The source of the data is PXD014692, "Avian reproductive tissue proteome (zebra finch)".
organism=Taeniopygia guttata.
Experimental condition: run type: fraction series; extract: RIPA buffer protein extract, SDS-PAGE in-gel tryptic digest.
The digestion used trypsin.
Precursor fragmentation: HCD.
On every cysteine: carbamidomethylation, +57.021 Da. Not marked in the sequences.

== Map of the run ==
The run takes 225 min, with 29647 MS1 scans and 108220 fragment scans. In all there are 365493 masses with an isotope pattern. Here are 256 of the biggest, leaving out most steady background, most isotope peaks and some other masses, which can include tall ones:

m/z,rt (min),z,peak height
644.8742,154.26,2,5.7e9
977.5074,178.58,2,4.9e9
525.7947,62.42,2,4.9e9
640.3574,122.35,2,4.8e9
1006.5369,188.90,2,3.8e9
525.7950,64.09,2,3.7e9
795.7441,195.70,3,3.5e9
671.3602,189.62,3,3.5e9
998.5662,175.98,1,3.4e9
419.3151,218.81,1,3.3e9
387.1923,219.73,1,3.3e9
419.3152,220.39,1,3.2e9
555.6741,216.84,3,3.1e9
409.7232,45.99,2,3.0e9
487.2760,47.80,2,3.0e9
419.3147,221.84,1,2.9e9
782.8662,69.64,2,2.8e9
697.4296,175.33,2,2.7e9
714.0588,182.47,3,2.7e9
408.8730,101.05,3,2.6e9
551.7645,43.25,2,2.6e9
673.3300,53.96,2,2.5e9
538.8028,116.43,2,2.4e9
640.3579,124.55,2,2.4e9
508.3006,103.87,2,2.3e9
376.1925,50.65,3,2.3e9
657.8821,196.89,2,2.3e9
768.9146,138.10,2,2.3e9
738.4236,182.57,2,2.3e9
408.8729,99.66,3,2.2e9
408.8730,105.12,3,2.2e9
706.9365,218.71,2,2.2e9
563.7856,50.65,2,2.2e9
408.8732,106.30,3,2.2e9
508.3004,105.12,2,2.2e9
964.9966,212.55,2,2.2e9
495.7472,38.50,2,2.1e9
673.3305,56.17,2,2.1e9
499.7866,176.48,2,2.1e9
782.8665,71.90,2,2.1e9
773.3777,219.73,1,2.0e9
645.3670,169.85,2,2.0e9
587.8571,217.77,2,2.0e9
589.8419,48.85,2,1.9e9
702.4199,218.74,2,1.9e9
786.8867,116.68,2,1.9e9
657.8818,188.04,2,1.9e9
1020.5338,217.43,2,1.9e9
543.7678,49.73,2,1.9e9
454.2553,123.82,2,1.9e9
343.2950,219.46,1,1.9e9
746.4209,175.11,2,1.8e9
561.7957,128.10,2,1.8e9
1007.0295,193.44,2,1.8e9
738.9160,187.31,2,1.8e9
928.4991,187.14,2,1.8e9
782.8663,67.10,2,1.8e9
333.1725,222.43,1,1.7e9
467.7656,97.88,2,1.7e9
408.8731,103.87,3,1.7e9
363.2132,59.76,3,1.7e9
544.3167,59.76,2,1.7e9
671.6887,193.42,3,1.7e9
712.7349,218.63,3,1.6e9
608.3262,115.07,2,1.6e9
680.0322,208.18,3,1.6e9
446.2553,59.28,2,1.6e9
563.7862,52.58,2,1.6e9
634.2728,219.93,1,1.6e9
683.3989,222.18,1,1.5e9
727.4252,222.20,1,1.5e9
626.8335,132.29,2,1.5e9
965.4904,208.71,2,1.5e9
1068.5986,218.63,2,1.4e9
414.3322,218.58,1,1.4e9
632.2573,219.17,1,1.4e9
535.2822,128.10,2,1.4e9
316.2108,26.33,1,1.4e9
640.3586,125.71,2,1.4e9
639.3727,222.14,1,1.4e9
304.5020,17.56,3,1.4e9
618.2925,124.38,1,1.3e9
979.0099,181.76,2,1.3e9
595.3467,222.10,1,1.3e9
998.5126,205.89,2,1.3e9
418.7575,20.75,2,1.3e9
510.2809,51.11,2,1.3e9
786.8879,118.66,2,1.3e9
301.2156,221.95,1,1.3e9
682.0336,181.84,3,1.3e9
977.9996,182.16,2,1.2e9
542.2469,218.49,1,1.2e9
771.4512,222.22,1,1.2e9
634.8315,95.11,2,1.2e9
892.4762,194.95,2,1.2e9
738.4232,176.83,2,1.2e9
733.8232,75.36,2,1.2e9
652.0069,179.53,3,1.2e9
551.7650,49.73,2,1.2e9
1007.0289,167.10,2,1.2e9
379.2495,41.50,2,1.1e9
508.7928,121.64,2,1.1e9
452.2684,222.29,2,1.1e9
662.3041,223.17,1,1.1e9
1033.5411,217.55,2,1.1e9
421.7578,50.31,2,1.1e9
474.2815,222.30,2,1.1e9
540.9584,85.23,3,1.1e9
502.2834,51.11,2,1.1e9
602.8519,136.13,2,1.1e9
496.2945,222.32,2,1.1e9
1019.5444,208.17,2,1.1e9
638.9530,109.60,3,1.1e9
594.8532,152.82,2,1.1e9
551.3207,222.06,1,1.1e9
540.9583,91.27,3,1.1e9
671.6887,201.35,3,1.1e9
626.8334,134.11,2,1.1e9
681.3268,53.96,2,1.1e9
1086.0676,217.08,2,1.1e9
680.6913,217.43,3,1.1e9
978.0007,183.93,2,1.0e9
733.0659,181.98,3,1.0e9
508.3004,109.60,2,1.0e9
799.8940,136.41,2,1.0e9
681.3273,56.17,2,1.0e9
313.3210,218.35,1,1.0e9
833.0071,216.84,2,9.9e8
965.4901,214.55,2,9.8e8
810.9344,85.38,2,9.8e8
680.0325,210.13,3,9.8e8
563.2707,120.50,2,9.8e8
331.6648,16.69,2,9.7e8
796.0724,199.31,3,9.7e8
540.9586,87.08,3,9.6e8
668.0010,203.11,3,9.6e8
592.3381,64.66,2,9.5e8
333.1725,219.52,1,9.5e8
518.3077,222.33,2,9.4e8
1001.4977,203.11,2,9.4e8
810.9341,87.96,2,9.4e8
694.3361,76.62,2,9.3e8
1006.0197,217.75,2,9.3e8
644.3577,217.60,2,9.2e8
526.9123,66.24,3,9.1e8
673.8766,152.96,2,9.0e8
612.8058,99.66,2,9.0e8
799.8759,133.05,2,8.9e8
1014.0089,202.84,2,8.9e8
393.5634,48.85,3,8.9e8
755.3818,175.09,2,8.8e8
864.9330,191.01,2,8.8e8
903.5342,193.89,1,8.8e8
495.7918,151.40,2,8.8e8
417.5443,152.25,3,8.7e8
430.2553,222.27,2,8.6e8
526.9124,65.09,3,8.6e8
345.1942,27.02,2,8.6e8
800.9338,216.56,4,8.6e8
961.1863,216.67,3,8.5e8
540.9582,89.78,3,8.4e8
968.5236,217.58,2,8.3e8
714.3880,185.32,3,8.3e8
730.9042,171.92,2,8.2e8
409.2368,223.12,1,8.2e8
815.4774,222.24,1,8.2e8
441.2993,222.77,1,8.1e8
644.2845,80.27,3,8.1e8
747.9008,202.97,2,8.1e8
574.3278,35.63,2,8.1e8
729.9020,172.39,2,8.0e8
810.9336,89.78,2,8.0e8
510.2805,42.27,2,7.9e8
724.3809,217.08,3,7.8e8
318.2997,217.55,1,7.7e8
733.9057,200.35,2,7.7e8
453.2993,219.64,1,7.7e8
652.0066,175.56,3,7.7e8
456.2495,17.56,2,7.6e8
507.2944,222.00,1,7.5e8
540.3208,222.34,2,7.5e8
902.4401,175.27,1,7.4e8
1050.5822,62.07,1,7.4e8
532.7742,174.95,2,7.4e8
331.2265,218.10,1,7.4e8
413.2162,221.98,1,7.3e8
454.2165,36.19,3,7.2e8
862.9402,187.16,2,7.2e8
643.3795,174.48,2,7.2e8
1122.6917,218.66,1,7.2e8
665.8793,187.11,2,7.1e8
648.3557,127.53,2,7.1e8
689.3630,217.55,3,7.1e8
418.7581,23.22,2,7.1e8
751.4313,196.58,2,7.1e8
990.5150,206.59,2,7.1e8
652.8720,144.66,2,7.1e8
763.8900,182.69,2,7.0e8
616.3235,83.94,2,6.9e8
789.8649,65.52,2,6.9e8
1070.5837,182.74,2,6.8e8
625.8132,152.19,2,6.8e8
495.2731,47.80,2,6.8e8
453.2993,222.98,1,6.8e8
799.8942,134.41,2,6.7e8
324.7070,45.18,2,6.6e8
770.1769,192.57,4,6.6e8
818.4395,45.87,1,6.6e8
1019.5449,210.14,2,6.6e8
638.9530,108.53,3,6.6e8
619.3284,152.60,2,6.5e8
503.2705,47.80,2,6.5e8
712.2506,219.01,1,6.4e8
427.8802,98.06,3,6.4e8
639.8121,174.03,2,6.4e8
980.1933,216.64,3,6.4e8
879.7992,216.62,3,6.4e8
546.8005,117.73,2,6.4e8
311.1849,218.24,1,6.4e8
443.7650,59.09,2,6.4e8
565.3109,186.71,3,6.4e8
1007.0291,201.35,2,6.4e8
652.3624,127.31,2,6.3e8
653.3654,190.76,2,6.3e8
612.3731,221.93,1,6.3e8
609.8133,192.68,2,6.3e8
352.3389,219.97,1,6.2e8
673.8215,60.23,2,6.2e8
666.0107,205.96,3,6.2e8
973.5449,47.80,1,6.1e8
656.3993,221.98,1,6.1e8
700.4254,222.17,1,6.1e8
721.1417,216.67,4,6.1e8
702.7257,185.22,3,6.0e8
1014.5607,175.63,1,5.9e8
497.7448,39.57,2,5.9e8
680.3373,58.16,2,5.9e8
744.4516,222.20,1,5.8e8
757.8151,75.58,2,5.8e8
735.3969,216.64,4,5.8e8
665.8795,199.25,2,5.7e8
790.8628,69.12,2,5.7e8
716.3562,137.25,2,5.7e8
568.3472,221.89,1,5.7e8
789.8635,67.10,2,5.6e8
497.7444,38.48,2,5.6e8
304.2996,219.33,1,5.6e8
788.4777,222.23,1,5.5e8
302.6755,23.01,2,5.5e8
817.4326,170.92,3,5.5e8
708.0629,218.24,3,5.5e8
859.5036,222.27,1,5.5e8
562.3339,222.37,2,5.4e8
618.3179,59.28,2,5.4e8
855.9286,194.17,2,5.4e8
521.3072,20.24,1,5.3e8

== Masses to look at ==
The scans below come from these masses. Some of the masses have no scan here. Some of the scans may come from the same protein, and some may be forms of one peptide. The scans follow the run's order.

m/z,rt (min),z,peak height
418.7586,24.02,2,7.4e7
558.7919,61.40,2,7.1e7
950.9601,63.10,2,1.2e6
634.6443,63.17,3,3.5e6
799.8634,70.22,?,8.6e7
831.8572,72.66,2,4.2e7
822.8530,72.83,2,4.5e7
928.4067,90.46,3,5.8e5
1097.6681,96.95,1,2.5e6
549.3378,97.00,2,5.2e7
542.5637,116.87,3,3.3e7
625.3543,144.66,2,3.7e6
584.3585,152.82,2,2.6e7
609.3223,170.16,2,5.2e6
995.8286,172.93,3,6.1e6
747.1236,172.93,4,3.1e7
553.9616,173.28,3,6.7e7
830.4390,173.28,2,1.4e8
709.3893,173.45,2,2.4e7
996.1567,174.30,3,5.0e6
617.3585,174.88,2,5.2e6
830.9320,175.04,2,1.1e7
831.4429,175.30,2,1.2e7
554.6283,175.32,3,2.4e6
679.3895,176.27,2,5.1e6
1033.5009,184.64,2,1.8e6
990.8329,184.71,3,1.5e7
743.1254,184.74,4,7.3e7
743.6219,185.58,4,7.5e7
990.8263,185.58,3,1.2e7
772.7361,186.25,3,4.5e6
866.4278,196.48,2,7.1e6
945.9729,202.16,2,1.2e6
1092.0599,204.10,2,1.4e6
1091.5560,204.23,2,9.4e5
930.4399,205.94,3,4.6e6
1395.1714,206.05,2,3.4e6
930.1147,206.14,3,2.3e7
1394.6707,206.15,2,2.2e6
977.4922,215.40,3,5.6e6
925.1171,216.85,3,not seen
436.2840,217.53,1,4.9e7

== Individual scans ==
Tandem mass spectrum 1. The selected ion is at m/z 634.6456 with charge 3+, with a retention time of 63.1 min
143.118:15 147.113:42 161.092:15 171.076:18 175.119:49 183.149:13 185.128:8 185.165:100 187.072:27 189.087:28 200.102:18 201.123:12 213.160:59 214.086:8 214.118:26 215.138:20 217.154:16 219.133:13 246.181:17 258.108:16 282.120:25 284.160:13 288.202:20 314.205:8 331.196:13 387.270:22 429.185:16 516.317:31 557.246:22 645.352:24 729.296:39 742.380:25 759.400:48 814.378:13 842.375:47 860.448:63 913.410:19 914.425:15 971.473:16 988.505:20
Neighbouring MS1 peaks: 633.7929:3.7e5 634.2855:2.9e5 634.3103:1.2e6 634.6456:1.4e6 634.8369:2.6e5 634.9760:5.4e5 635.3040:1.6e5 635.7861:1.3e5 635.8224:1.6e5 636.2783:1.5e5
Top candidate: SGHFQN[Deamidated]GLAQTNEEVIR as its M+1 isotope
Certainty: fairly high, 90%
From: BH3-interacting domain death agonist (BID, H0ZQH8)
Fragment matches:
185.17 → int VI-CO
860.45 → y7+
213.16 → int VI
175.12 → y1+
759.40 → y6+
842.38 → b8+
729.30 → b7+
516.32 → y4+
282.12 → b3+
742.38 → y6-NH3+
645.35 → y5+
557.25 → b5+
387.27 → y3+
288.20 → y2+
988.51 → y8+
913.41 → b9+
200.10 → int AQ
971.47 → y8-NH3+
429.19 → b4+
814.38 → a8+
185.13 → int LA

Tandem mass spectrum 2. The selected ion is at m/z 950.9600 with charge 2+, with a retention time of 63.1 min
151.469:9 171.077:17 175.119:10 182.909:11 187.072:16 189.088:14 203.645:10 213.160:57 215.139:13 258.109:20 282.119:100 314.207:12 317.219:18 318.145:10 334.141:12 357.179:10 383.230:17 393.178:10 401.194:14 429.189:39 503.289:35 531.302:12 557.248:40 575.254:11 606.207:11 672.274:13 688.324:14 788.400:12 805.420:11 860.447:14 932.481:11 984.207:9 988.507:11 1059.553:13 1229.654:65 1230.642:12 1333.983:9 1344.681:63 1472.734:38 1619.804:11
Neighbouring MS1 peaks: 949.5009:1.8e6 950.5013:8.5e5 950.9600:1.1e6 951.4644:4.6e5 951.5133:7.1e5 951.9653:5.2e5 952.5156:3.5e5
Top candidate: SGHFQN[Deamidated]GLAQTNEEVIR
Certainty: high, 99%
From: BH3-interacting domain death agonist (BID, H0ZQH8)
Fragment matches:
282.12 → b3+
1229.65 → y11+
1344.68 → y12+
213.16 → int VI
557.25 → b5+
429.19 → b4+
1472.73 → y13+
860.45 → y7+
401.19 → a4+
1059.55 → y9+
672.27 → b6+
988.51 → y8+
1619.80 → y14+
357.18 → int N[Deamidated]GLA
175.12 → y1+

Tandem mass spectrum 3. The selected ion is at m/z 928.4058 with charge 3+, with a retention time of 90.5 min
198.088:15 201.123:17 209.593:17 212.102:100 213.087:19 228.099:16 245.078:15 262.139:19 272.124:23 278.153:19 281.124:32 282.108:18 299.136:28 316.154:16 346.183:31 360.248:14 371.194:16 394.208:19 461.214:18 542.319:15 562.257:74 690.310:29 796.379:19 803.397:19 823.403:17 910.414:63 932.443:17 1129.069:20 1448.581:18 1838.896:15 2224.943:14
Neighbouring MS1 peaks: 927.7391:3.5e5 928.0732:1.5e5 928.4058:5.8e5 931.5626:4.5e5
Top candidate: SLQSQQIM[Oxidation]LCQGNDDDELQTDGNR as its M+2 isotope
Certainty: medium, 65%
Alternative assignments: SLQ[Deamidated]SQQIM[Oxidation]LCQGNDDDELQTDGNR as its M+1 isotope - very low, 5%; SLQSQ[Deamidated]QIM[Oxidation]LCQGNDDDELQTDGNR as its M+1 isotope - very low, 5%; SLQSQQ[Deamidated]IM[Oxidation]LCQGNDDDELQTDGNR as its M+1 isotope - very low, 5%; another sequence or form - very low, 20%
From: BH3-interacting domain death agonist (BID, H0ZQH8)
Fragment matches under the best match:
562.26 → y5+
346.18 → y3+
690.31 → y6+
803.40 → y7+
461.21 → y4+
1448.58 → y13+
201.12 → b2+
932.44 → b8+
371.19 → int ELQ

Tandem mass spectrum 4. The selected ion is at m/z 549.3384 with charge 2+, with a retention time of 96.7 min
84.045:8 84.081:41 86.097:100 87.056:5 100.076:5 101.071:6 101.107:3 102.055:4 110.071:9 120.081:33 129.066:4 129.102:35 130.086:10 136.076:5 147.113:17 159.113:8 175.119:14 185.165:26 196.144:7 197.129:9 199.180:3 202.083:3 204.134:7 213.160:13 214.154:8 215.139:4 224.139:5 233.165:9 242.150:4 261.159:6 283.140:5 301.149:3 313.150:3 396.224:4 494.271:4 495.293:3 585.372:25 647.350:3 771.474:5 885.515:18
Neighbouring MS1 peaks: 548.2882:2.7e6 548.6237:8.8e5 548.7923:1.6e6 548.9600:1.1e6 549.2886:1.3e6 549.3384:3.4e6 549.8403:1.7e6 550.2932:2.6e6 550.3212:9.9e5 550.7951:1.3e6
Top candidate: IVNSVPSLLR
Certainty: fairly high, 90%
From: BH3-interacting domain death agonist (BID, H0ZQH8)
Fragment matches:
86.10 → imm(L/I)
185.17 → a2+
585.37 → y5+
885.52 → y8+
175.12 → y1+
213.16 → b2+
197.13 → int VP
87.06 → imm(N)
771.47 → y7+
283.14 → int VNS-H2O
396.22 → b4-H2O+
202.08 → int NS
495.29 → b5-H2O+
301.15 → int VNS

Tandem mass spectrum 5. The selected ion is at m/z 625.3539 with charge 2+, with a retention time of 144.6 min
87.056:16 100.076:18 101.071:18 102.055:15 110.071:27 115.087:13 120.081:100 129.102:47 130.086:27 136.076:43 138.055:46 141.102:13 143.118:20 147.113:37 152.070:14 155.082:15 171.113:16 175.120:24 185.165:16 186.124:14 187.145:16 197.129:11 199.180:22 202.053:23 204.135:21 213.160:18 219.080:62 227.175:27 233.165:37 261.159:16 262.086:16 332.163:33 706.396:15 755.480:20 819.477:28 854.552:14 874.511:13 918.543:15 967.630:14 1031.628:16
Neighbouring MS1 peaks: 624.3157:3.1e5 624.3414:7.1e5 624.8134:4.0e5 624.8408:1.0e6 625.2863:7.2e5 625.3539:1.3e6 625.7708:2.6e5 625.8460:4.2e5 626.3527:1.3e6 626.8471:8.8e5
Top candidate: AM[Oxidation]LVLAM[Oxidation]VLTR
Certainty: high, 99%
From: BH3-interacting domain death agonist (BID, H0ZQH8)
Fragment matches:
219.08 → b2+
332.16 → b3+
819.48 → y7+
175.12 → y1+
755.48 → y7-CH4SO+
1031.63 → y9+
706.40 → y6+
155.08 → b2-CH4SO+
918.54 → y8+
967.63 → y9-CH4SO+
854.55 → y8-CH4SO+

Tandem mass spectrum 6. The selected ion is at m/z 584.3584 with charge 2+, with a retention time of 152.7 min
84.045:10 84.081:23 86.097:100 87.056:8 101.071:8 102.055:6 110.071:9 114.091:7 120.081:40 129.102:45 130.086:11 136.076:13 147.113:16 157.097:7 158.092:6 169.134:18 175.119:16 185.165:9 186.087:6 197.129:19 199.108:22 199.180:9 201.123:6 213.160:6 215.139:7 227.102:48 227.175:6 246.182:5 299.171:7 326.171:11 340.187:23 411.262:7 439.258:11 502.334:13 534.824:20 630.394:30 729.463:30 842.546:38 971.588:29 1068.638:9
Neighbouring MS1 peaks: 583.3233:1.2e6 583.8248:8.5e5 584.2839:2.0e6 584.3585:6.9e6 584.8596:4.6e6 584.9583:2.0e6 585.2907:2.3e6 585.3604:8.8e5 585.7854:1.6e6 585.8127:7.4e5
Top candidate: VPELVQTILR
Certainty: high, 99%
From: BCL2 associated X, apoptosis regulator (H0ZZC9)
Fragment matches:
86.10 → imm(L/I)
227.10 → int PE
842.55 → y7+
630.39 → y5+
729.46 → y6+
971.59 → y8+
340.19 → int PEL
199.11 → int PE-CO
534.82 → y9++
197.13 → b2+
169.13 → a2+
175.12 → y1+
502.33 → y4+
326.17 → b3+
439.26 → b4+
84.05 → imm(E-H2O)
185.17 → int LV-CO
1068.64 → y9+
199.18 → int IL-CO
101.07 → imm(Q)
215.14 → int TI
411.26 → a4+
227.18 → int IL
213.16 → int LV
102.06 → imm(E)
158.09 → y1-NH3+

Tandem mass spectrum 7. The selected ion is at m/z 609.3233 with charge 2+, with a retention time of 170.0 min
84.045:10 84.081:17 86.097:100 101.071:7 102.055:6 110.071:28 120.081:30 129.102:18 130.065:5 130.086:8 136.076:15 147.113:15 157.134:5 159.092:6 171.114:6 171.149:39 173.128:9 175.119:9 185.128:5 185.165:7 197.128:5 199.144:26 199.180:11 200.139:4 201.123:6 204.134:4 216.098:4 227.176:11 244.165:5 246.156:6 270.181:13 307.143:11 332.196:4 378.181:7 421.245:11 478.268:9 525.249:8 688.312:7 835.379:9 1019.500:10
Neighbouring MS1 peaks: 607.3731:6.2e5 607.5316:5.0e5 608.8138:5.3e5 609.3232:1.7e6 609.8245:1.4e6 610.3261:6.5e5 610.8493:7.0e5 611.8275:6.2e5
Top candidate: VVALFYFACK
Certainty: high, 99%
From: BCL2 associated X, apoptosis regulator (H0ZZC9)
Fragment matches:
86.10 → imm(L/I)
171.15 → a2+
120.08 → imm(F)
199.14 → b2+
129.10 → y1-H2O+
84.08 → imm(K-NH3)
136.08 → imm(Y)
147.11 → y1+
270.18 → b3+
307.14 → y2+
1019.50 → y8+
835.38 → y6+
130.09 → y1-NH3+
525.25 → y4+
688.31 → y5+
378.18 → y3+
171.11 → int VA
157.13 → int AL-CO
185.13 → int AL
332.20 → int ALF

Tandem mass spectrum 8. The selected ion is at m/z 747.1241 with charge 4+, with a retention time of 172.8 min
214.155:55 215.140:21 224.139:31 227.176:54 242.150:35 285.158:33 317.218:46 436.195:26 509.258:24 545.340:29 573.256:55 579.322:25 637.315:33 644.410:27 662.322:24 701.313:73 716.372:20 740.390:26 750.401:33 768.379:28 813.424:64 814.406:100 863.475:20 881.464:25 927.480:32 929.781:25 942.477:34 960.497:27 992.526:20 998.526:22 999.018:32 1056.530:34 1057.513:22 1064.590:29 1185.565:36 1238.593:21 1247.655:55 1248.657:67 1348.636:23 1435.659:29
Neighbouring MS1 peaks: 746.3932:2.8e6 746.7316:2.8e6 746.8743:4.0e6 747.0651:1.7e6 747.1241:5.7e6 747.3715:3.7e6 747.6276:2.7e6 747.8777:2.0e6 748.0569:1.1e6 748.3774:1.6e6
Top candidate: VVNGLAQHFLNENLSYEEIIQHM[Oxidation]NR as its M+1 isotope
Certainty: medium, 75%
Alternative assignments: VVN[Deamidated]GLAQHFLNENLSYEEIIQHM[Oxidation]NR - very low, 10%; another sequence or form - very low, 15%
From: BH3-interacting domain death agonist (BID, H0ZQH8)
Fragment matches under the best match:
814.41 → y6+
701.31 → y5+
573.26 → y4+
1185.57 → y9+
242.15 → int GLA
1056.53 → y8+
750.40 → y6-CH4SO+
637.32 → y5-CH4SO+
927.48 → y7+
1435.66 → y11+
768.38 → y18+++
436.20 → y3+
509.26 → y4-CH4SO+
1348.64 → y10+
992.53 → y8-CH4SO+

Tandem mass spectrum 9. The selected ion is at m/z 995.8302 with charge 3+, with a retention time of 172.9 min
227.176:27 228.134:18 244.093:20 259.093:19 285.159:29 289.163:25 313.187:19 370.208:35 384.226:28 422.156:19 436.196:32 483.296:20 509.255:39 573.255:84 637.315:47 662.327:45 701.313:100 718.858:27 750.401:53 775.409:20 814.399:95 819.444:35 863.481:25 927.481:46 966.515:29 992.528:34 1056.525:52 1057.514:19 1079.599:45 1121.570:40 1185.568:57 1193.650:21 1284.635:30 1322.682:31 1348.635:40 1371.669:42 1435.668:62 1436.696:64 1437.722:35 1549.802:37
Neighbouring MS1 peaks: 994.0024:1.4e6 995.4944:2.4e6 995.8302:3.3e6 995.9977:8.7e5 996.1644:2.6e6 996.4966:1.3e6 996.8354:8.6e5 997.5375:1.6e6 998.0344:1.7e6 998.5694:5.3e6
Top candidate: VVNGLAQHFLNENLSYEEIIQHM[Oxidation]NR as its M+1 isotope
Certainty: fairly high, 95%
From: BH3-interacting domain death agonist (BID, H0ZQH8)
Fragment matches:
701.31 → y5+
814.40 → y6+
573.26 → y4+
1435.67 → y11+
1185.57 → y9+
750.40 → y6-CH4SO+
1056.53 → y8+
637.32 → y5-CH4SO+
927.48 → y7+
1079.60 → b10+
1371.67 → y11-CH4SO+
1348.64 → y10+
1121.57 → y9-CH4SO+
509.26 → y4-CH4SO+
1549.80 → b14+
819.44 → b8+
370.21 → b4+
992.53 → y8-CH4SO+
436.20 → y3+
1322.68 → b12+
1284.64 → y10-CH4SO+
966.52 → b9+
384.23 → int VNGL
227.18 → int II
289.16 → y2+
863.48 → y7-CH4SO+
1193.65 → b11+
244.09 → int NE
775.41 → b14++
483.30 → b5+
313.19 → b3+
259.09 → int EE
422.16 → int YEE
228.13 → int LN

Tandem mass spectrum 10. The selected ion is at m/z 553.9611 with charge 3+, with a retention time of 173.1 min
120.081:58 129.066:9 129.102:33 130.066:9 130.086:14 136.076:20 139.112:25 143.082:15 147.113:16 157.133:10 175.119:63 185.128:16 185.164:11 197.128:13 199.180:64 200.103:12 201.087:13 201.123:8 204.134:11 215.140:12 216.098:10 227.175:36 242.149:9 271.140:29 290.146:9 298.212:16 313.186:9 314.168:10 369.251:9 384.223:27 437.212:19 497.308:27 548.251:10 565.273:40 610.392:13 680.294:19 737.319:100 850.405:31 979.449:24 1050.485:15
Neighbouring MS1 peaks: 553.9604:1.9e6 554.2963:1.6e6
Top candidate: IIAAQLAEIGDQFDR
Certainty: high, 99%
From: BH3-interacting domain death agonist (BID, H0ZQH8)
Fragment matches:
737.32 → y6+
199.18 → a2+
175.12 → y1+
120.08 → imm(F)
565.27 → y4+
227.18 → b2+
850.41 → y7+
271.14 → int AAQ
384.22 → int IAAQ
497.31 → b5+
979.45 → y8+
680.29 → y5+
437.21 → y3+
185.13 → int IA
298.21 → b3+
143.08 → int AA
1050.49 → y9+
610.39 → b6+
201.09 → int AE
200.10 → int AQ
314.17 → int LAE
157.13 → int IA-CO
548.25 → y4-NH3+
369.25 → b4+
290.15 → y2+
313.19 → int AQL
242.15 → int QL

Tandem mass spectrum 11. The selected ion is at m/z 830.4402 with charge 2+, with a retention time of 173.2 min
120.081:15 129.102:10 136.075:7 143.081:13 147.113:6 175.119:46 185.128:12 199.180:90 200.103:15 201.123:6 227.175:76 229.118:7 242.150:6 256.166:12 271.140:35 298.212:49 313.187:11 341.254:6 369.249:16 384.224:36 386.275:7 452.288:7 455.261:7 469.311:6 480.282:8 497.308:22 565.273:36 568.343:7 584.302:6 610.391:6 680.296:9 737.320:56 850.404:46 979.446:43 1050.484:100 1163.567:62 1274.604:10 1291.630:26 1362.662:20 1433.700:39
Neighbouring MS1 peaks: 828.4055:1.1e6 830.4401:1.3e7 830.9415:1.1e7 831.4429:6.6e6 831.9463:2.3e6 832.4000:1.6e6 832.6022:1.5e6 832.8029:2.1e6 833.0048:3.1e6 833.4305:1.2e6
The same neutral mass as scan 10, in a different charge state and at about the same time. Recurring here: that scan's b6+, y1+, y4+, y5+, y6+, y7+, y8+ and y9+.
Top candidate: IIAAQLAEIGDQFDR
Certainty: high, 99%
From: BH3-interacting domain death agonist (BID, H0ZQH8)
Fragment matches:
1050.48 → y9+
199.18 → a2+
227.18 → b2+
1163.57 → y10+
737.32 → y6+
298.21 → b3+
850.40 → y7+
175.12 → y1+
979.45 → y8+
1433.70 → y13+
384.22 → int IAAQ
565.27 → y4+
271.14 → int AAQ
1291.63 → y11+
497.31 → b5+
1362.66 → y12+
369.25 → b4+
120.08 → imm(F)
200.10 → int AQ
143.08 → int AA
185.13 → int IA
256.17 → int IAA
313.19 → int AQL
1274.60 → y11-NH3+
680.30 → y5+
480.28 → b5-NH3+
469.31 → a5+
610.39 → b6+
341.25 → a4+
242.15 → int QL

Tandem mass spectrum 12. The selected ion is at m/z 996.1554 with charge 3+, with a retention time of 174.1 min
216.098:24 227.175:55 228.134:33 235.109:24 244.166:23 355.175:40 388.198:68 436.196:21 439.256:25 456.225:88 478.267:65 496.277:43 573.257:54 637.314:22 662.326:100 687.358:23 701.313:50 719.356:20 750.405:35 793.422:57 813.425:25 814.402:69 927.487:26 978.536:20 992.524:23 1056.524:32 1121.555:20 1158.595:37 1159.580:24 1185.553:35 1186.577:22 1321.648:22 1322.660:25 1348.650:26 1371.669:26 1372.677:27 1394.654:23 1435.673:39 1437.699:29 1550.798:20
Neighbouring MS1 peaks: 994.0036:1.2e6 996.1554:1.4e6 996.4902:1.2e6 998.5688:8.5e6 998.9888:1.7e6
Top candidate: VVN[Deamidated]GLAQHFLNENLSYEEIIQHM[Oxidation]NR as its M+1 isotope
Certainty: medium, 65%
Alternative assignments: VVNGLAQHFLN[Deamidated]ENLSYEEIIQHM[Oxidation]NR as its M+1 isotope - very low, 10%; VVNGLAQHFLNEN[Deamidated]LSYEEIIQHM[Oxidation]NR as its M+1 isotope - very low, 5%; another sequence or form - very low, 20%
From: BH3-interacting domain death agonist (BID, H0ZQH8)
Fragment matches under the best match:
662.33 → b12++
814.40 → y6+
573.26 → y4+
701.31 → y5+
1435.67 → y11+
1185.55 → y9+
1056.52 → y8+
1437.70 → b13+
1372.68 → y11-CH4SO+ iso1
1348.65 → y10+
1371.67 → y11-CH4SO+
927.49 → y7+
992.52 → y8-CH4SO+
637.31 → y5-CH4SO+
436.20 → y3+
719.36 → b13++
1550.80 → b14+

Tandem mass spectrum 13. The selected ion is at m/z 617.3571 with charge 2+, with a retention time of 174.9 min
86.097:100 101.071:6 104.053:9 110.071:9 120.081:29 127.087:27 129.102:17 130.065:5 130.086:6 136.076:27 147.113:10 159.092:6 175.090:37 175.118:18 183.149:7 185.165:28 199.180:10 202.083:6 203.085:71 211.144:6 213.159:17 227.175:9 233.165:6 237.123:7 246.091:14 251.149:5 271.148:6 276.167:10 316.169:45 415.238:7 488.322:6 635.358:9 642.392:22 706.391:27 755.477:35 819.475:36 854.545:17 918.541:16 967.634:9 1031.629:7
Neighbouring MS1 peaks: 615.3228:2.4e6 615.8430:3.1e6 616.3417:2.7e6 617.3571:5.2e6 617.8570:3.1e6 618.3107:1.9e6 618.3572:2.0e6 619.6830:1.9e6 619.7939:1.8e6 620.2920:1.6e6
Compared with scan 5, the neutral mass is about 15.99 Da lighter. Recurring here: that scan's y1+, y6+, y7+, y8+ and y9+. Moved by the same mass: scan 5's b2+ to 203.09, b3+ to 316.17.
Top candidate: AMLVLAM[Oxidation]VLTR
Certainty: high, 99%
From: BH3-interacting domain death agonist (BID, H0ZQH8)
Fragment matches:
86.10 → imm(L/I)
203.09 → b2+
316.17 → b3+
175.09 → a2+
819.48 → y7+
755.48 → y7-CH4SO+
185.17 → int LV-CO
706.39 → y6+
642.39 → y6-CH4SO+
175.12 → y1+
213.16 → int LV
854.55 → y8-CH4SO+
918.54 → y8+
276.17 → y2+
104.05 → imm(M)
967.63 → y9-CH4SO+
635.36 → y5+
415.24 → b4+
1031.63 → y9+
488.32 → y4+

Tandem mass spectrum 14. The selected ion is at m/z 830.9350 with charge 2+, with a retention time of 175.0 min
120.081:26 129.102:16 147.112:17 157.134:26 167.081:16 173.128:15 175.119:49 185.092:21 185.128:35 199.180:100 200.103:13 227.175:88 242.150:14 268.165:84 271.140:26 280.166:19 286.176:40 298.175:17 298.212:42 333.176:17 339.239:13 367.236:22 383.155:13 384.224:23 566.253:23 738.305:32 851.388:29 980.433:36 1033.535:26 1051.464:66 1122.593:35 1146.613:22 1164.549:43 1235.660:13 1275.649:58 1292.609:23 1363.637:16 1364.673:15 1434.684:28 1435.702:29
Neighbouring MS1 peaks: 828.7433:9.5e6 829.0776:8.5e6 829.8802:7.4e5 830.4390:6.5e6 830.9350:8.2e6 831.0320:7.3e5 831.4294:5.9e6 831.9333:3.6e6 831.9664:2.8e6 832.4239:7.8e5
Compared with scan 11, this peptide measures about 0.99 Da heavier. The peaks in common include scan 11's b2+, b3+ and y1+. Moved by the same mass: that scan's y4+ to 566.25, y6+ to 738.31, y7+ to 851.39, y8+ to 980.43, y9+ to 1051.46.
Top candidate: IIAAQLAEIGDQ[Deamidated]FDR
Certainty: fairly high, 95%
From: BH3-interacting domain death agonist (BID, H0ZQH8)
Fragment matches:
199.18 → a2+
227.18 → b2+
1051.46 → y9+
175.12 → y1+
1164.55 → y10+
298.21 → b3+
980.43 → y8+
185.13 → int IA
738.31 → y6+
851.39 → y7+
1434.68 → y13+
120.08 → imm(F)
157.13 → int IA-CO
271.14 → int AAQ
566.25 → y4+
1292.61 → y11+
384.22 → int IAAQ
1363.64 → y12+
242.15 → int QL
200.10 → int AQ

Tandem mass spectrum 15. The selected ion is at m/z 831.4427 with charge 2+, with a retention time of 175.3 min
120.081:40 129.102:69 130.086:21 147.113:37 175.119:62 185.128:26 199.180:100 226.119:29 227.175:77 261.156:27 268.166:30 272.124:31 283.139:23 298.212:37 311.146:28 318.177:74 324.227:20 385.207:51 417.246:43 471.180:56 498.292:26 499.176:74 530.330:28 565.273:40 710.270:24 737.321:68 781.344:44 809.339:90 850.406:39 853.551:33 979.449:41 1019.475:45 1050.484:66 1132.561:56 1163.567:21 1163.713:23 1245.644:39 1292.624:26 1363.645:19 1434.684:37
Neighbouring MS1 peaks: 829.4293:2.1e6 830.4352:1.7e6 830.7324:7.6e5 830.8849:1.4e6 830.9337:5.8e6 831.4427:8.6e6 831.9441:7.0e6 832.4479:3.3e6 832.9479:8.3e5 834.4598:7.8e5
Top candidate: IIAAQ[Deamidated]LAEIGDQFDR as its M+1 isotope
Certainty: fairly high, 90%
From: BH3-interacting domain death agonist (BID, H0ZQH8)
Fragment matches:
199.18 → a2+
227.18 → b2+
737.32 → y6+
1050.48 → y9+
175.12 → y1+
385.21 → int IAAQ[Deamidated]
979.45 → y8+
565.27 → y4+
120.08 → imm(F)
850.41 → y7+
298.21 → b3+
1434.68 → y13+
272.12 → int AAQ[Deamidated]
185.13 → int IA
498.29 → b5+
1163.57 → y10+
1363.65 → y12+

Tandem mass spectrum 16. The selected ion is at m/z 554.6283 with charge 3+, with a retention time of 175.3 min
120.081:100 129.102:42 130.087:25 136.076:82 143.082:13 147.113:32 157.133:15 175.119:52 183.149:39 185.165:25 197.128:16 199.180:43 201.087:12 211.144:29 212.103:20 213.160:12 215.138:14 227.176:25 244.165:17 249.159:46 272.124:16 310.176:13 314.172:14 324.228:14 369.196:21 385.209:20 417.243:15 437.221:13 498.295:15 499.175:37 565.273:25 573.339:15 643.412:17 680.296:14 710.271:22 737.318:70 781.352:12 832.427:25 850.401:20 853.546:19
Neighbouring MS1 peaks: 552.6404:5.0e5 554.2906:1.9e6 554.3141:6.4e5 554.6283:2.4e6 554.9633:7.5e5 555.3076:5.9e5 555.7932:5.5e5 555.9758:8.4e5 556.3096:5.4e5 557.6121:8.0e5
Top candidate: IIAAQLAEIGDQFDR as its M+2 isotope
Certainty: medium, 80%
Alternative assignments: IIAAQ[Deamidated]LAEIGDQFDR as its M+1 isotope - very low, 15%
From: BH3-interacting domain death agonist (BID, H0ZQH8)
Fragment matches under the best match:
120.08 → imm(F)
737.32 → y6+
175.12 → y1+
199.18 → a2+
227.18 → b2+
565.27 → y4+
850.40 → y7+
314.17 → int LAE
680.30 → y5+
437.22 → y3+

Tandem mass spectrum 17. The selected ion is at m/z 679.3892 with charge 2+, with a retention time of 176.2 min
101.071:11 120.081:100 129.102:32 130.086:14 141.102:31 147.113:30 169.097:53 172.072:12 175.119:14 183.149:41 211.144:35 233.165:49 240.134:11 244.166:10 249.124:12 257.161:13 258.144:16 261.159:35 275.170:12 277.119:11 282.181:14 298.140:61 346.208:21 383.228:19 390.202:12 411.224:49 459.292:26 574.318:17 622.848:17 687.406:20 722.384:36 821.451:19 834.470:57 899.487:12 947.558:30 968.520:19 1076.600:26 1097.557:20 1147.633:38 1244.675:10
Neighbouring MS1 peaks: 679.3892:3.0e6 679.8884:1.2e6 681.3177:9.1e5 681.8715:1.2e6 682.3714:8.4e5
Top candidate: LPAEIFLDLAQK
Certainty: high, 99%
From: Farnesyl pyrophosphate synthase (FDPS, H1A1S0)
Fragment matches:
120.08 → imm(F)
298.14 → int PAE
834.47 → y7+
169.10 → int PA
233.17 → int IF-CO
411.22 → b4+
183.15 → a2+
1147.63 → y10+
211.14 → b2+
261.16 → int IF
129.10 → y1-H2O+
141.10 → int PA-CO
947.56 → y8+
147.11 → y1+
1076.60 → y9+
459.29 → y4+
346.21 → y3+
687.41 → y6+
383.23 → a4+
622.85 → y11++
574.32 → y5+
258.14 → y2-NH3+
282.18 → b3+
130.09 → y1-NH3+
257.16 → y2-H2O+
275.17 → y2+
899.49 → b8+
390.20 → int EIF
101.07 → imm(Q)

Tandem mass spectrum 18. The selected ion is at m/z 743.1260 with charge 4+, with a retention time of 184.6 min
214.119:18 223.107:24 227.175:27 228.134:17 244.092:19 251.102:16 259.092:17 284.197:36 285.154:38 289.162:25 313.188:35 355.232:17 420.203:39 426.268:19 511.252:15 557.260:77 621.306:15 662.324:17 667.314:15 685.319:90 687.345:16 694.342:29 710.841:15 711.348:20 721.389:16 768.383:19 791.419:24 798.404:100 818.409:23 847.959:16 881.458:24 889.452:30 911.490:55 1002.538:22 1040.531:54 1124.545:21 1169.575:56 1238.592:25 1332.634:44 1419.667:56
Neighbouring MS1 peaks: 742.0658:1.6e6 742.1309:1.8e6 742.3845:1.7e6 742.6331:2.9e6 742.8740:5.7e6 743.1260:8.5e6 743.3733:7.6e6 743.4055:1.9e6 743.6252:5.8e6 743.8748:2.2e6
Top candidate: VVNGLAQHFLNENLSYEEIIQHMNR as its M+1 isotope
Certainty: medium, 80%
Alternative assignments: another sequence or form - very low, 20%
From: BH3-interacting domain death agonist (BID, H0ZQH8), if the peptide is right
Fragment matches:
798.40 → y6+
685.32 → y5+
557.26 → y4+
1419.67 → y11+
1169.58 → y9+
911.49 → y7+
1040.53 → y8+
1332.63 → y10+
420.20 → y3+
285.15 → int NGL
313.19 → b3+
227.18 → int II
289.16 → y2+
223.11 → int SY-CO
244.09 → int NE
214.12 → int VN
355.23 → int IIQ
228.13 → int LN
259.09 → int EE
251.10 → int SY

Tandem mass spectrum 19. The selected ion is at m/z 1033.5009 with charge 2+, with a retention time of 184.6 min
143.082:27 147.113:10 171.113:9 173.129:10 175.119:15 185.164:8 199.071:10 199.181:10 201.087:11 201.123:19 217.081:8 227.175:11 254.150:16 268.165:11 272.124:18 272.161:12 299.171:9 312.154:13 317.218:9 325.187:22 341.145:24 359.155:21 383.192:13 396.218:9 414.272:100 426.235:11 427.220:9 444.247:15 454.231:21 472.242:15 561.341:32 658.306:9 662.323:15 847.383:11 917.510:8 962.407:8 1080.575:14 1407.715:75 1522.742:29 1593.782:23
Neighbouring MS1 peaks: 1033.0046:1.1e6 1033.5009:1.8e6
Top candidate: no confident match
A peptide near this m/z would explain some peaks: AAESLADPTEYENLFPGLK [z=2] - b2+ 143.08, y1+ 147.11, b3+ 272.12, y3+ 317.22, b4+ 359.16, y4+ 414.27, b5+ 472.24, y5+ 561.34, b7+ 658.31, y8+ 917.51, y9+ 1080.58, y12+ 1407.72, y13+ 1522.74, y14+ 1593.78

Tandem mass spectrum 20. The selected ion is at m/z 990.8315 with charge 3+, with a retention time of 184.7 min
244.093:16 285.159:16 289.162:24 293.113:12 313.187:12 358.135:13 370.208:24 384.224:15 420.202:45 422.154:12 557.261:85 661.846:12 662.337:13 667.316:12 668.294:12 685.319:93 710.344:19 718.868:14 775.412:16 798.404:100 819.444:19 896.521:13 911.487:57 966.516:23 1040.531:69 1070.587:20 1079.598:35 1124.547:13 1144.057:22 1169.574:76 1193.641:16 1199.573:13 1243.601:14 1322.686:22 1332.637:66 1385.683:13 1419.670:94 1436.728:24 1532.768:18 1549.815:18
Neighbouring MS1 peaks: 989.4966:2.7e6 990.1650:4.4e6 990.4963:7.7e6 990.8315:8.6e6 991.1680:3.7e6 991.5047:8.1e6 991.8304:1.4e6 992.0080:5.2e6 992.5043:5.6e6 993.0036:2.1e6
Top candidate: VVNGLAQHFLNENLSYEEIIQHMNR as its M+2 isotope
Certainty: high, 99%
From: BH3-interacting domain death agonist (BID, H0ZQH8)
Fragment matches:
798.40 → y6+
1419.67 → y11+
685.32 → y5+
557.26 → y4+
1169.57 → y9+
1040.53 → y8+
1332.64 → y10+
911.49 → y7+
420.20 → y3+
1079.60 → b10+
289.16 → y2+
1436.73 → b13+
370.21 → b4+
966.52 → b9+
1322.69 → b12+
1144.06 → y18++
819.44 → b8+
710.34 → y11++
1549.82 → b14+
244.09 → int NE
775.41 → b14++
1193.64 → b11+
384.22 → int VNGL
718.87 → b13++
1243.60 → y20++
1385.68 → y23++
358.14 → int NEN
1199.57 → y19-NH3++
668.29 → y5-NH3+
293.11 → int YE
661.85 → b12++
313.19 → b3+
422.15 → int YEE

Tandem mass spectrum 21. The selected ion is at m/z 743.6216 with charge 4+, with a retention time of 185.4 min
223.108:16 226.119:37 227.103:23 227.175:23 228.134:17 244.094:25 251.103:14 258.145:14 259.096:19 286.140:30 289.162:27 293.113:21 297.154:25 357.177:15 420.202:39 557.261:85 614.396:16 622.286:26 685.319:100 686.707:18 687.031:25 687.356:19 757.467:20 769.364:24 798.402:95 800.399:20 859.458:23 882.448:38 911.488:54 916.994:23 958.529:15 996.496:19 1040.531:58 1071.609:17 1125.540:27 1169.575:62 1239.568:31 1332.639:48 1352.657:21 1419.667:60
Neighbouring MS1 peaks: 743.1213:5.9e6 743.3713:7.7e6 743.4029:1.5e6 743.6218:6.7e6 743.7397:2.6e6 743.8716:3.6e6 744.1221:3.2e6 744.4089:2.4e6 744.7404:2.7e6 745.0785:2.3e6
Top candidate: VVN[Deamidated]GLAQHFLNENLSYEEIIQHMNR as its M+2 isotope
Certainty: medium, 65%
Alternative assignments: VVNGLAQHFLN[Deamidated]ENLSYEEIIQHMNR as its M+2 isotope - very low, 10%; VVNGLAQHFLNEN[Deamidated]LSYEEIIQHMNR as its M+2 isotope - very low, 5%; another sequence or form - very low, 20%
From: BH3-interacting domain death agonist (BID, H0ZQH8)
Fragment matches under the best match:
685.32 → y5+
798.40 → y6+
557.26 → y4+
1169.58 → y9+
1419.67 → y11+
1040.53 → y8+
911.49 → y7+
1332.64 → y10+
420.20 → y3+
286.14 → int N[Deamidated]GL
289.16 → y2+
244.09 → int NE
227.18 → int II
293.11 → int YE
228.13 → int LN
223.11 → int SY-CO
357.18 → int LNE
251.10 → int SY

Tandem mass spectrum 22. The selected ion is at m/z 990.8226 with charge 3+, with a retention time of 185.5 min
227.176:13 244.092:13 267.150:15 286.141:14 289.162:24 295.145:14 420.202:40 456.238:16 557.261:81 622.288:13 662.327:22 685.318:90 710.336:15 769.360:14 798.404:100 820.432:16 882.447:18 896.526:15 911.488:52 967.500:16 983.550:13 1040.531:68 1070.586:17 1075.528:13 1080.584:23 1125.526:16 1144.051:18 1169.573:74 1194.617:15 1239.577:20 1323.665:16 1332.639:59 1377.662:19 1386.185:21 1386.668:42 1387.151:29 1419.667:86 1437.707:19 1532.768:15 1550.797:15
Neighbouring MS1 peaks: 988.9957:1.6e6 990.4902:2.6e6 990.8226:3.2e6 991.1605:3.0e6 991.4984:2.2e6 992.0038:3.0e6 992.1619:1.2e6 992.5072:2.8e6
Top candidate: VVN[Deamidated]GLAQHFLNENLSYEEIIQHMNR as its M+1 isotope
Certainty: fairly high, 85%
Alternative assignments: another sequence or form - very low, 15%
From: BH3-interacting domain death agonist (BID, H0ZQH8)
Fragment matches:
798.40 → y6+
685.32 → y5+
1419.67 → y11+
557.26 → y4+
1169.57 → y9+
1040.53 → y8+
1332.64 → y10+
911.49 → y7+
420.20 → y3+
289.16 → y2+
1080.58 → b10+
1377.66 → y23-NH3++
1437.71 → b13+
1144.05 → y18++
967.50 → b9+
820.43 → b8+
1323.67 → b12+
1194.62 → b11+
1550.80 → b14+
710.34 → y11++
286.14 → int N[Deamidated]GL
227.18 → int II
1075.53 → y17++
244.09 → int NE

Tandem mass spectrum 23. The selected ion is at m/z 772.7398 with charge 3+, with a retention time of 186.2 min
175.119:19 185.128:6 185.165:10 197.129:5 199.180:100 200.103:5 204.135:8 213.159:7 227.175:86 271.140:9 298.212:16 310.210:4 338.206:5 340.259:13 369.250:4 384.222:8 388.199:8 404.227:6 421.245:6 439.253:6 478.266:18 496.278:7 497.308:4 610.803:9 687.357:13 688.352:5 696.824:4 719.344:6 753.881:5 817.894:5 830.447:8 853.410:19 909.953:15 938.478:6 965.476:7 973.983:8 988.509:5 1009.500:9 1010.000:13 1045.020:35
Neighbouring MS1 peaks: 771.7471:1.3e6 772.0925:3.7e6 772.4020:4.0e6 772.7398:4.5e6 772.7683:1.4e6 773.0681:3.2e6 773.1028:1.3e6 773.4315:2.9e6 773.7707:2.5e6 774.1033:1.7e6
Top candidate: IIAAQLAEIGDQFDREIQER as its M+1 isotope
Certainty: high, 99%
From: BH3-interacting domain death agonist (BID, H0ZQH8)
Fragment matches:
199.18 → a2+
227.18 → b2+
1045.02 → y18++
175.12 → y1+
853.41 → y14++
298.21 → b3+
909.95 → y15++
1010.00 → y17++ iso1
271.14 → int AAQ
610.80 → y9++
1009.50 → y17++
973.98 → y16++
830.45 → y6+
384.22 → int IAAQ
965.48 → y16-NH3++
185.13 → int IA
817.89 → y13++
200.10 → int AQ
497.31 → b5+
696.82 → y11++
369.25 → b4+

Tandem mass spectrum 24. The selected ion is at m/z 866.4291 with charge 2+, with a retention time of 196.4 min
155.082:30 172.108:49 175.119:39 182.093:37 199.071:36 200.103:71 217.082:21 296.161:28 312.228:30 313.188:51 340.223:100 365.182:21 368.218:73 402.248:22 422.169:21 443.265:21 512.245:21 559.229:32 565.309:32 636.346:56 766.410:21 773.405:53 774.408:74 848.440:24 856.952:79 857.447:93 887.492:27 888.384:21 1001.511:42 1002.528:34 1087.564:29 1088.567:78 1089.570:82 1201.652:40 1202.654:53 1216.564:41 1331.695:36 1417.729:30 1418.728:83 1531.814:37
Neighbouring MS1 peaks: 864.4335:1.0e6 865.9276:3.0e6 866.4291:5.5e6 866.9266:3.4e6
Top candidate: no peptide assigned

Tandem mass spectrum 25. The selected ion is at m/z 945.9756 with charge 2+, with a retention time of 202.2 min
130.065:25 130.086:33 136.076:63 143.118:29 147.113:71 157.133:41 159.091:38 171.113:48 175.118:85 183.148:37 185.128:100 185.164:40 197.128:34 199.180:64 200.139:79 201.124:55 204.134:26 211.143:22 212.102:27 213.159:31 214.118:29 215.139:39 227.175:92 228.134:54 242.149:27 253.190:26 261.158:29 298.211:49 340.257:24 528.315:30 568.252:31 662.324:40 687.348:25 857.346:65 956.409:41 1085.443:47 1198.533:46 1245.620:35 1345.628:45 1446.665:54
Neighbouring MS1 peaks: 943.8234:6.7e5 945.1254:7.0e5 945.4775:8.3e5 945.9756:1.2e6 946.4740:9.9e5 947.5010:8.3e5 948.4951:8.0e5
Top candidate: ALLFTFLEVSSDCNFK
Certainty: high, 99%
From: BH3-interacting domain death agonist (BID, H0ZQH8)
Fragment matches:
185.13 → b2+
147.11 → y1+
857.35 → y7+
1446.67 → y12+
298.21 → b3+
1085.44 → y9+
1198.53 → y10+
1345.63 → y11+
157.13 → a2+
956.41 → y8+
130.09 → y1-NH3+
568.25 → y4+
528.32 → b5-H2O+

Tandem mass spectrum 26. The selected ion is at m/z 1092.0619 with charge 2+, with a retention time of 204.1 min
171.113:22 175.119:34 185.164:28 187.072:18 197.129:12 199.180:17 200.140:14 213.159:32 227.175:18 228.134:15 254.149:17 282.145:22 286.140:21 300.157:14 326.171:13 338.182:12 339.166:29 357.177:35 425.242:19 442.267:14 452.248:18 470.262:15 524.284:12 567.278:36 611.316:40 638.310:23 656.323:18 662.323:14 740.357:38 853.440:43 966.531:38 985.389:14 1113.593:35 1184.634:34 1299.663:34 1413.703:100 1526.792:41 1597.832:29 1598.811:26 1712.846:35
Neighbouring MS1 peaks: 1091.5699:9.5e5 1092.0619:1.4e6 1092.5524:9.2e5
Top candidate: EGIGLDAINDAFLLESSVYR as its M+1 isotope
Certainty: high, 99%
From: Farnesyl pyrophosphate synthase (FDPS, H1A1S0)
Fragment matches:
1413.70 → y12+
853.44 → y7+
1526.79 → y13+
611.32 → y5+
740.36 → y6+
966.53 → y8+
567.28 → b6-H2O+
1712.85 → y15+
357.18 → b4+
1113.59 → y9+
1299.66 → y11+
175.12 → y1+
1184.63 → y10+
1597.83 → y14+
339.17 → b4-H2O+
638.31 → b7-H2O+
282.15 → b3-H2O+
171.11 → int GI
286.14 → int GLD
452.25 → b5-H2O+
656.32 → b7+
187.07 → b2+
227.18 → int LL
199.18 → int LL-CO
228.13 → int IN
470.26 → b5+
300.16 → b3+
442.27 → a5+
200.14 → int IN-CO
524.28 → y4+
338.18 → y2+

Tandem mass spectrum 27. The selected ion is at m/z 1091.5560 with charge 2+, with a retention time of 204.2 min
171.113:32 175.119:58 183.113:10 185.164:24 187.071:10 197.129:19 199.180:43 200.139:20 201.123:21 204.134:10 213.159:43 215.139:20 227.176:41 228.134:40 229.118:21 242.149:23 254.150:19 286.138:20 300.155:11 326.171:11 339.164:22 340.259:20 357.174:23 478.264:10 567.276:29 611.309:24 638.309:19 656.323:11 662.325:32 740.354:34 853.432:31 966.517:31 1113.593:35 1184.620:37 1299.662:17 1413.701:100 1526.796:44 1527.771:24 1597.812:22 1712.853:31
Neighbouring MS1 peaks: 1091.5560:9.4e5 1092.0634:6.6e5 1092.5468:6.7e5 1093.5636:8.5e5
Top candidate: EGIGLDAINDAFLLESSVYR
Certainty: high, 99%
From: Farnesyl pyrophosphate synthase (FDPS, H1A1S0)
Fragment matches:
1413.70 → y12+
175.12 → y1+
1526.80 → y13+
199.18 → int LL-CO
227.18 → int LL
228.13 → int IN
1184.62 → y10+
1113.59 → y9+
740.35 → y6+
171.11 → int GI
1712.85 → y15+
853.43 → y7+
966.52 → y8+
567.28 → b6-H2O+
611.31 → y5+
357.17 → b4+
339.16 → b4-H2O+
1597.81 → y14+
201.12 → int LD-CO
229.12 → int LD
286.14 → int GLD
200.14 → int IN-CO
638.31 → b7-H2O+
1299.66 → y11+
300.16 → b3+
656.32 → b7+
187.07 → b2+

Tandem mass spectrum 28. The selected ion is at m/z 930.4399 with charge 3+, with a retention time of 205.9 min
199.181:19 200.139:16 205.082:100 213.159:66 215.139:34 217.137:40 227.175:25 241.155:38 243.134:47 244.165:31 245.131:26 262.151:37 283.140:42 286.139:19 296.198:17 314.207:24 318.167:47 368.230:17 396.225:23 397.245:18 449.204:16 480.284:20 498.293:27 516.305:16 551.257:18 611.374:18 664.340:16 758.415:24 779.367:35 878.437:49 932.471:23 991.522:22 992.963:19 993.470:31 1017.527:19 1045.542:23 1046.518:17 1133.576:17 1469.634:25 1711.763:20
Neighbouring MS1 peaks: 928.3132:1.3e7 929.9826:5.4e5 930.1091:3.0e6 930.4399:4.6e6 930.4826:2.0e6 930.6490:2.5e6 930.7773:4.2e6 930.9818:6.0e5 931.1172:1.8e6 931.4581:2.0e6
Top candidate: VITTTLNYM[Oxidation]N[Deamidated]QQFHNYILEMLGE
Certainty: very low, 25%
Alternative assignments: VITTTLN[Deamidated]YM[Oxidation]NQQFHNYILEMLGE - very low, 20%; VITTTLNYM[Oxidation]NQQFHN[Deamidated]YILEMLGE - very low, 20%; VITTTLNYM[Oxidation]NQQFHNYILEMLGE as its M+1 isotope - very low, 10%; another sequence or form - very low, 25%
From: BH3-interacting domain death agonist (BID, H0ZQH8), if the peptide is right
Fragment matches under the best match:
205.08 → y2+
213.16 → b2+
318.17 → y3+
498.29 → b5-H2O+
314.21 → b3+
611.37 → b6-H2O+
397.25 → b4-H2O+
296.20 → b3-H2O+
516.31 → b5+
449.20 → y4+

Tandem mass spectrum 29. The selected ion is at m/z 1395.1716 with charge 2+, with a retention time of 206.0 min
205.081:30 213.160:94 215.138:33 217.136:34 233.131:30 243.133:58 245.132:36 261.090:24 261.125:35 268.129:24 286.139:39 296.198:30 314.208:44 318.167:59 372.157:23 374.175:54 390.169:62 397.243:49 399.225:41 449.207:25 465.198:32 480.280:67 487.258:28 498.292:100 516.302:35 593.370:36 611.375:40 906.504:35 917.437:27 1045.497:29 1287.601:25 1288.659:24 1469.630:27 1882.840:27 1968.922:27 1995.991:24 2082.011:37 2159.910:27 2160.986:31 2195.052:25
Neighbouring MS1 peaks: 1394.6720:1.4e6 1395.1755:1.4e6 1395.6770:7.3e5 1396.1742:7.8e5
Top candidate: VITTTLNYMNQQFHNYILEM[Oxidation]LGE as its M+1 isotope
Certainty: high, 98%
From: BH3-interacting domain death agonist (BID, H0ZQH8)
Fragment matches:
498.29 → b5-H2O+
213.16 → b2+
390.17 → int LEM[Oxidation]
318.17 → y3+
243.13 → int LE
397.24 → b4-H2O+
314.21 → b3+
611.38 → b6-H2O+
2082.01 → b17+
516.30 → b5+
261.13 → int M[Oxidation]L
906.50 → b8+
215.14 → int IT
465.20 → y4+
296.20 → b3-H2O+
205.08 → y2+
233.13 → int M[Oxidation]L-CO
1882.84 → y15+
1968.92 → b16+
2159.91 → y17+
2195.05 → b18+
372.16 → int LEM[Oxidation]-H2O

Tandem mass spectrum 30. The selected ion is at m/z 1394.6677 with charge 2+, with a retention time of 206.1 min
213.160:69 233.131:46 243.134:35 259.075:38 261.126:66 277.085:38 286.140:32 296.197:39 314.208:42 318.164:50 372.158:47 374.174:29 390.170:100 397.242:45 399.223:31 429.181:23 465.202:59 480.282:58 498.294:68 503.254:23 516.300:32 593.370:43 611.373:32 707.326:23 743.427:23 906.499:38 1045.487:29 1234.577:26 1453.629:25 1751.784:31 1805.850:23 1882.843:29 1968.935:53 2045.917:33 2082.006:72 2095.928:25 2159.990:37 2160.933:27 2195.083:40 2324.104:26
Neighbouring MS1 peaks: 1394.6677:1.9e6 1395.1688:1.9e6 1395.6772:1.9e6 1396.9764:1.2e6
Top candidate: VITTTLNYMNQQFHNYILEM[Oxidation]LGE
Certainty: high, 99%
From: BH3-interacting domain death agonist (BID, H0ZQH8)
Fragment matches:
390.17 → int LEM[Oxidation]
2082.01 → b17+
213.16 → b2+
498.29 → b5-H2O+
261.13 → int M[Oxidation]L
465.20 → y4+
1968.94 → b16+
318.16 → y3+
372.16 → int LEM[Oxidation]-H2O
233.13 → int M[Oxidation]L-CO
397.24 → b4-H2O+
314.21 → b3+
2195.08 → b18+
296.20 → b3-H2O+
906.50 → b8+
277.09 → int EM[Oxidation]
259.08 → int EM[Oxidation]-H2O
2159.99 → y17+
243.13 → int LE
2045.92 → y16+
516.30 → b5+
611.37 → b6-H2O+
1751.78 → y14+
1882.84 → y15+
1234.58 → y10+
2324.10 → b19+
707.33 → y6+
743.43 → b7+
1805.85 → b15+
503.25 → int ILEM[Oxidation]

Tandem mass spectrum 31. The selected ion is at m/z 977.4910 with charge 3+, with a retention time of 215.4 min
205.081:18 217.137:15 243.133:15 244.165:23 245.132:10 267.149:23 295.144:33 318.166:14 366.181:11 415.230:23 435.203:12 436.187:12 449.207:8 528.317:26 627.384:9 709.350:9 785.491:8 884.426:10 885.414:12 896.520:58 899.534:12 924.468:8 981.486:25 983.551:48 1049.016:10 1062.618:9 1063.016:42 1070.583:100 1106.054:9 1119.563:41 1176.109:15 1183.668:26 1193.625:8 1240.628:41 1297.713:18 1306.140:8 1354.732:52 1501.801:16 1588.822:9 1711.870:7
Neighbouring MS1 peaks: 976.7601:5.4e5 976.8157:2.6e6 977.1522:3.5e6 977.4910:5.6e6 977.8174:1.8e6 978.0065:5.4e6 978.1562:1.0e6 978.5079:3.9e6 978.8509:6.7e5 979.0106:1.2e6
Top candidate: RVITTTLNYMNQQFHNYILEMLGE as its M+2 isotope
Certainty: fairly high, 90%
From: BH3-interacting domain death agonist (BID, H0ZQH8)
Fragment matches:
1063.02 → b17++
1119.56 → b18++
1240.63 → b20++
981.49 → b16++
205.08 → y2+
1176.11 → b19++
318.17 → y3+
899.53 → b8+
1306.14 → b21++
449.21 → y4+
785.49 → b7+
1193.63 → b10+
924.47 → b15++

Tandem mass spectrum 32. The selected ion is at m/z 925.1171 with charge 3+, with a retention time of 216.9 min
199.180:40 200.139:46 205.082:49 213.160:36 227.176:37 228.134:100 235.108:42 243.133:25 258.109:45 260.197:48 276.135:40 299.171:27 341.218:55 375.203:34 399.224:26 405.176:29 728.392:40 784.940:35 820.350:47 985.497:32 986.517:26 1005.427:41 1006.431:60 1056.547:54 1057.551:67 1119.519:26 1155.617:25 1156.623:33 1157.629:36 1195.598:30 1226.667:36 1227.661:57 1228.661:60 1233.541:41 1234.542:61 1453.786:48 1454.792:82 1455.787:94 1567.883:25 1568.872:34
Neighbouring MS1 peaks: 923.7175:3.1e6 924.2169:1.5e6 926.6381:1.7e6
Top candidate: VITTTLNYMNQQFHNYILEMLGE as its M+1 isotope
Certainty: low, 45%
Alternative assignments: another sequence or form - low, 55%
From: BH3-interacting domain death agonist (BID, H0ZQH8), if the peptide is right
Fragment matches:
205.08 → y2+
213.16 → b2+

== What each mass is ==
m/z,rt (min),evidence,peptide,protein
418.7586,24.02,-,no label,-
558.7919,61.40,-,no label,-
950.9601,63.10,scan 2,SGHFQN[Deamidated]GLAQTNEEVIR,BID
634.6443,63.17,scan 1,SGHFQN[Deamidated]GLAQTNEEVIR as its M+1 isotope,BID
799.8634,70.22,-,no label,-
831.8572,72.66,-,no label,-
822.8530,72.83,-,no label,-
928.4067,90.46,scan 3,SLQSQQIM[Oxidation]LCQGNDDDELQTDGNR as its M+2 isotope (uncertain),BID
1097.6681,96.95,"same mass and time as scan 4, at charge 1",IVNSVPSLLR,BID
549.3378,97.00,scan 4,IVNSVPSLLR,BID
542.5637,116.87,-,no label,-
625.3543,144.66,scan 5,AM[Oxidation]LVLAM[Oxidation]VLTR,BID
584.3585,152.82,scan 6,VPELVQTILR,"BCL2 associated X, apoptosis regulator (H0ZZC9)"
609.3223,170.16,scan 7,VVALFYFACK,"BCL2 associated X, apoptosis regulator (H0ZZC9)"
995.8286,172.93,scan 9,VVNGLAQHFLNENLSYEEIIQHM[Oxidation]NR as its M+1 isotope,BID
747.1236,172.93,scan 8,VVNGLAQHFLNENLSYEEIIQHM[Oxidation]NR as its M+1 isotope (uncertain),BID
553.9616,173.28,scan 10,IIAAQLAEIGDQFDR,BID
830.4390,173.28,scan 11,IIAAQLAEIGDQFDR,BID
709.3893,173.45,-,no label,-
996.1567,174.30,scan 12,VVN[Deamidated]GLAQHFLNENLSYEEIIQHM[Oxidation]NR as its M+1 isotope (uncertain),BID
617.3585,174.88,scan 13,AMLVLAM[Oxidation]VLTR,BID
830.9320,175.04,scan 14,IIAAQLAEIGDQ[Deamidated]FDR,BID
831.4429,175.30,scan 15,IIAAQ[Deamidated]LAEIGDQFDR as its M+1 isotope,BID
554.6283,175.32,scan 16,IIAAQLAEIGDQFDR as its M+2 isotope (uncertain),BID
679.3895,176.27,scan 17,LPAEIFLDLAQK,FDPS
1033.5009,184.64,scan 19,no label,-
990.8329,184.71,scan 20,VVNGLAQHFLNENLSYEEIIQHMNR as its M+2 isotope,BID
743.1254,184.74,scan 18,VVNGLAQHFLNENLSYEEIIQHMNR as its M+1 isotope (uncertain),"BID, if the peptide is right"
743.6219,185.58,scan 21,VVN[Deamidated]GLAQHFLNENLSYEEIIQHMNR as its M+2 isotope (uncertain),BID
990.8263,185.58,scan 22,VVN[Deamidated]GLAQHFLNENLSYEEIIQHMNR as its M+1 isotope,BID
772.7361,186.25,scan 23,IIAAQLAEIGDQFDREIQER as its M+1 isotope,BID
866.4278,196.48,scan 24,no label,-
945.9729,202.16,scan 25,ALLFTFLEVSSDCNFK,BID
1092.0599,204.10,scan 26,EGIGLDAINDAFLLESSVYR as its M+1 isotope,FDPS
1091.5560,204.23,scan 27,EGIGLDAINDAFLLESSVYR,FDPS
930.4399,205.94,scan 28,VITTTLNYM[Oxidation]N[Deamidated]QQFHNYILEMLGE (only a guess),"BID, if the peptide is right"
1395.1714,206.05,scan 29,VITTTLNYMNQQFHNYILEM[Oxidation]LGE as its M+1 isotope,BID
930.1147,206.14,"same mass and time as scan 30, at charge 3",VITTTLNYMNQQFHNYILEM[Oxidation]LGE,BID
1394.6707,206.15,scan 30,VITTTLNYMNQQFHNYILEM[Oxidation]LGE,BID
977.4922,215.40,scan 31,RVITTTLNYMNQQFHNYILEMLGE as its M+2 isotope,BID
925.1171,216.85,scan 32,VITTTLNYMNQQFHNYILEMLGE as its M+1 isotope (only a guess),"BID, if the peptide is right"
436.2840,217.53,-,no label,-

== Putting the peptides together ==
- Scans 1, 2, 3, 4, 5, 8, 9, 10, 11, 12, 13, 14, 15, 16, 20, 21, 22, 23, 25, 29, 30 and 31: 10 peptides of BH3-interacting domain death agonist (BID, H0ZQH8). These scans cover residues 13-28, 33-118, 136-146 and 148-181 of its 181 residues. Scans 18, 28 and 32 may belong here too.
- Scans 6 and 7: 2 peptides of BCL2 associated X, apoptosis regulator (H0ZZC9). These scans cover residues 95-104 and 114-123 of its 225 residues.
- Scans 17, 26 and 27: 2 peptides of Farnesyl pyrophosphate synthase (FDPS, H1A1S0). These scans cover residues 114-133 and 328-339 of its 345 residues.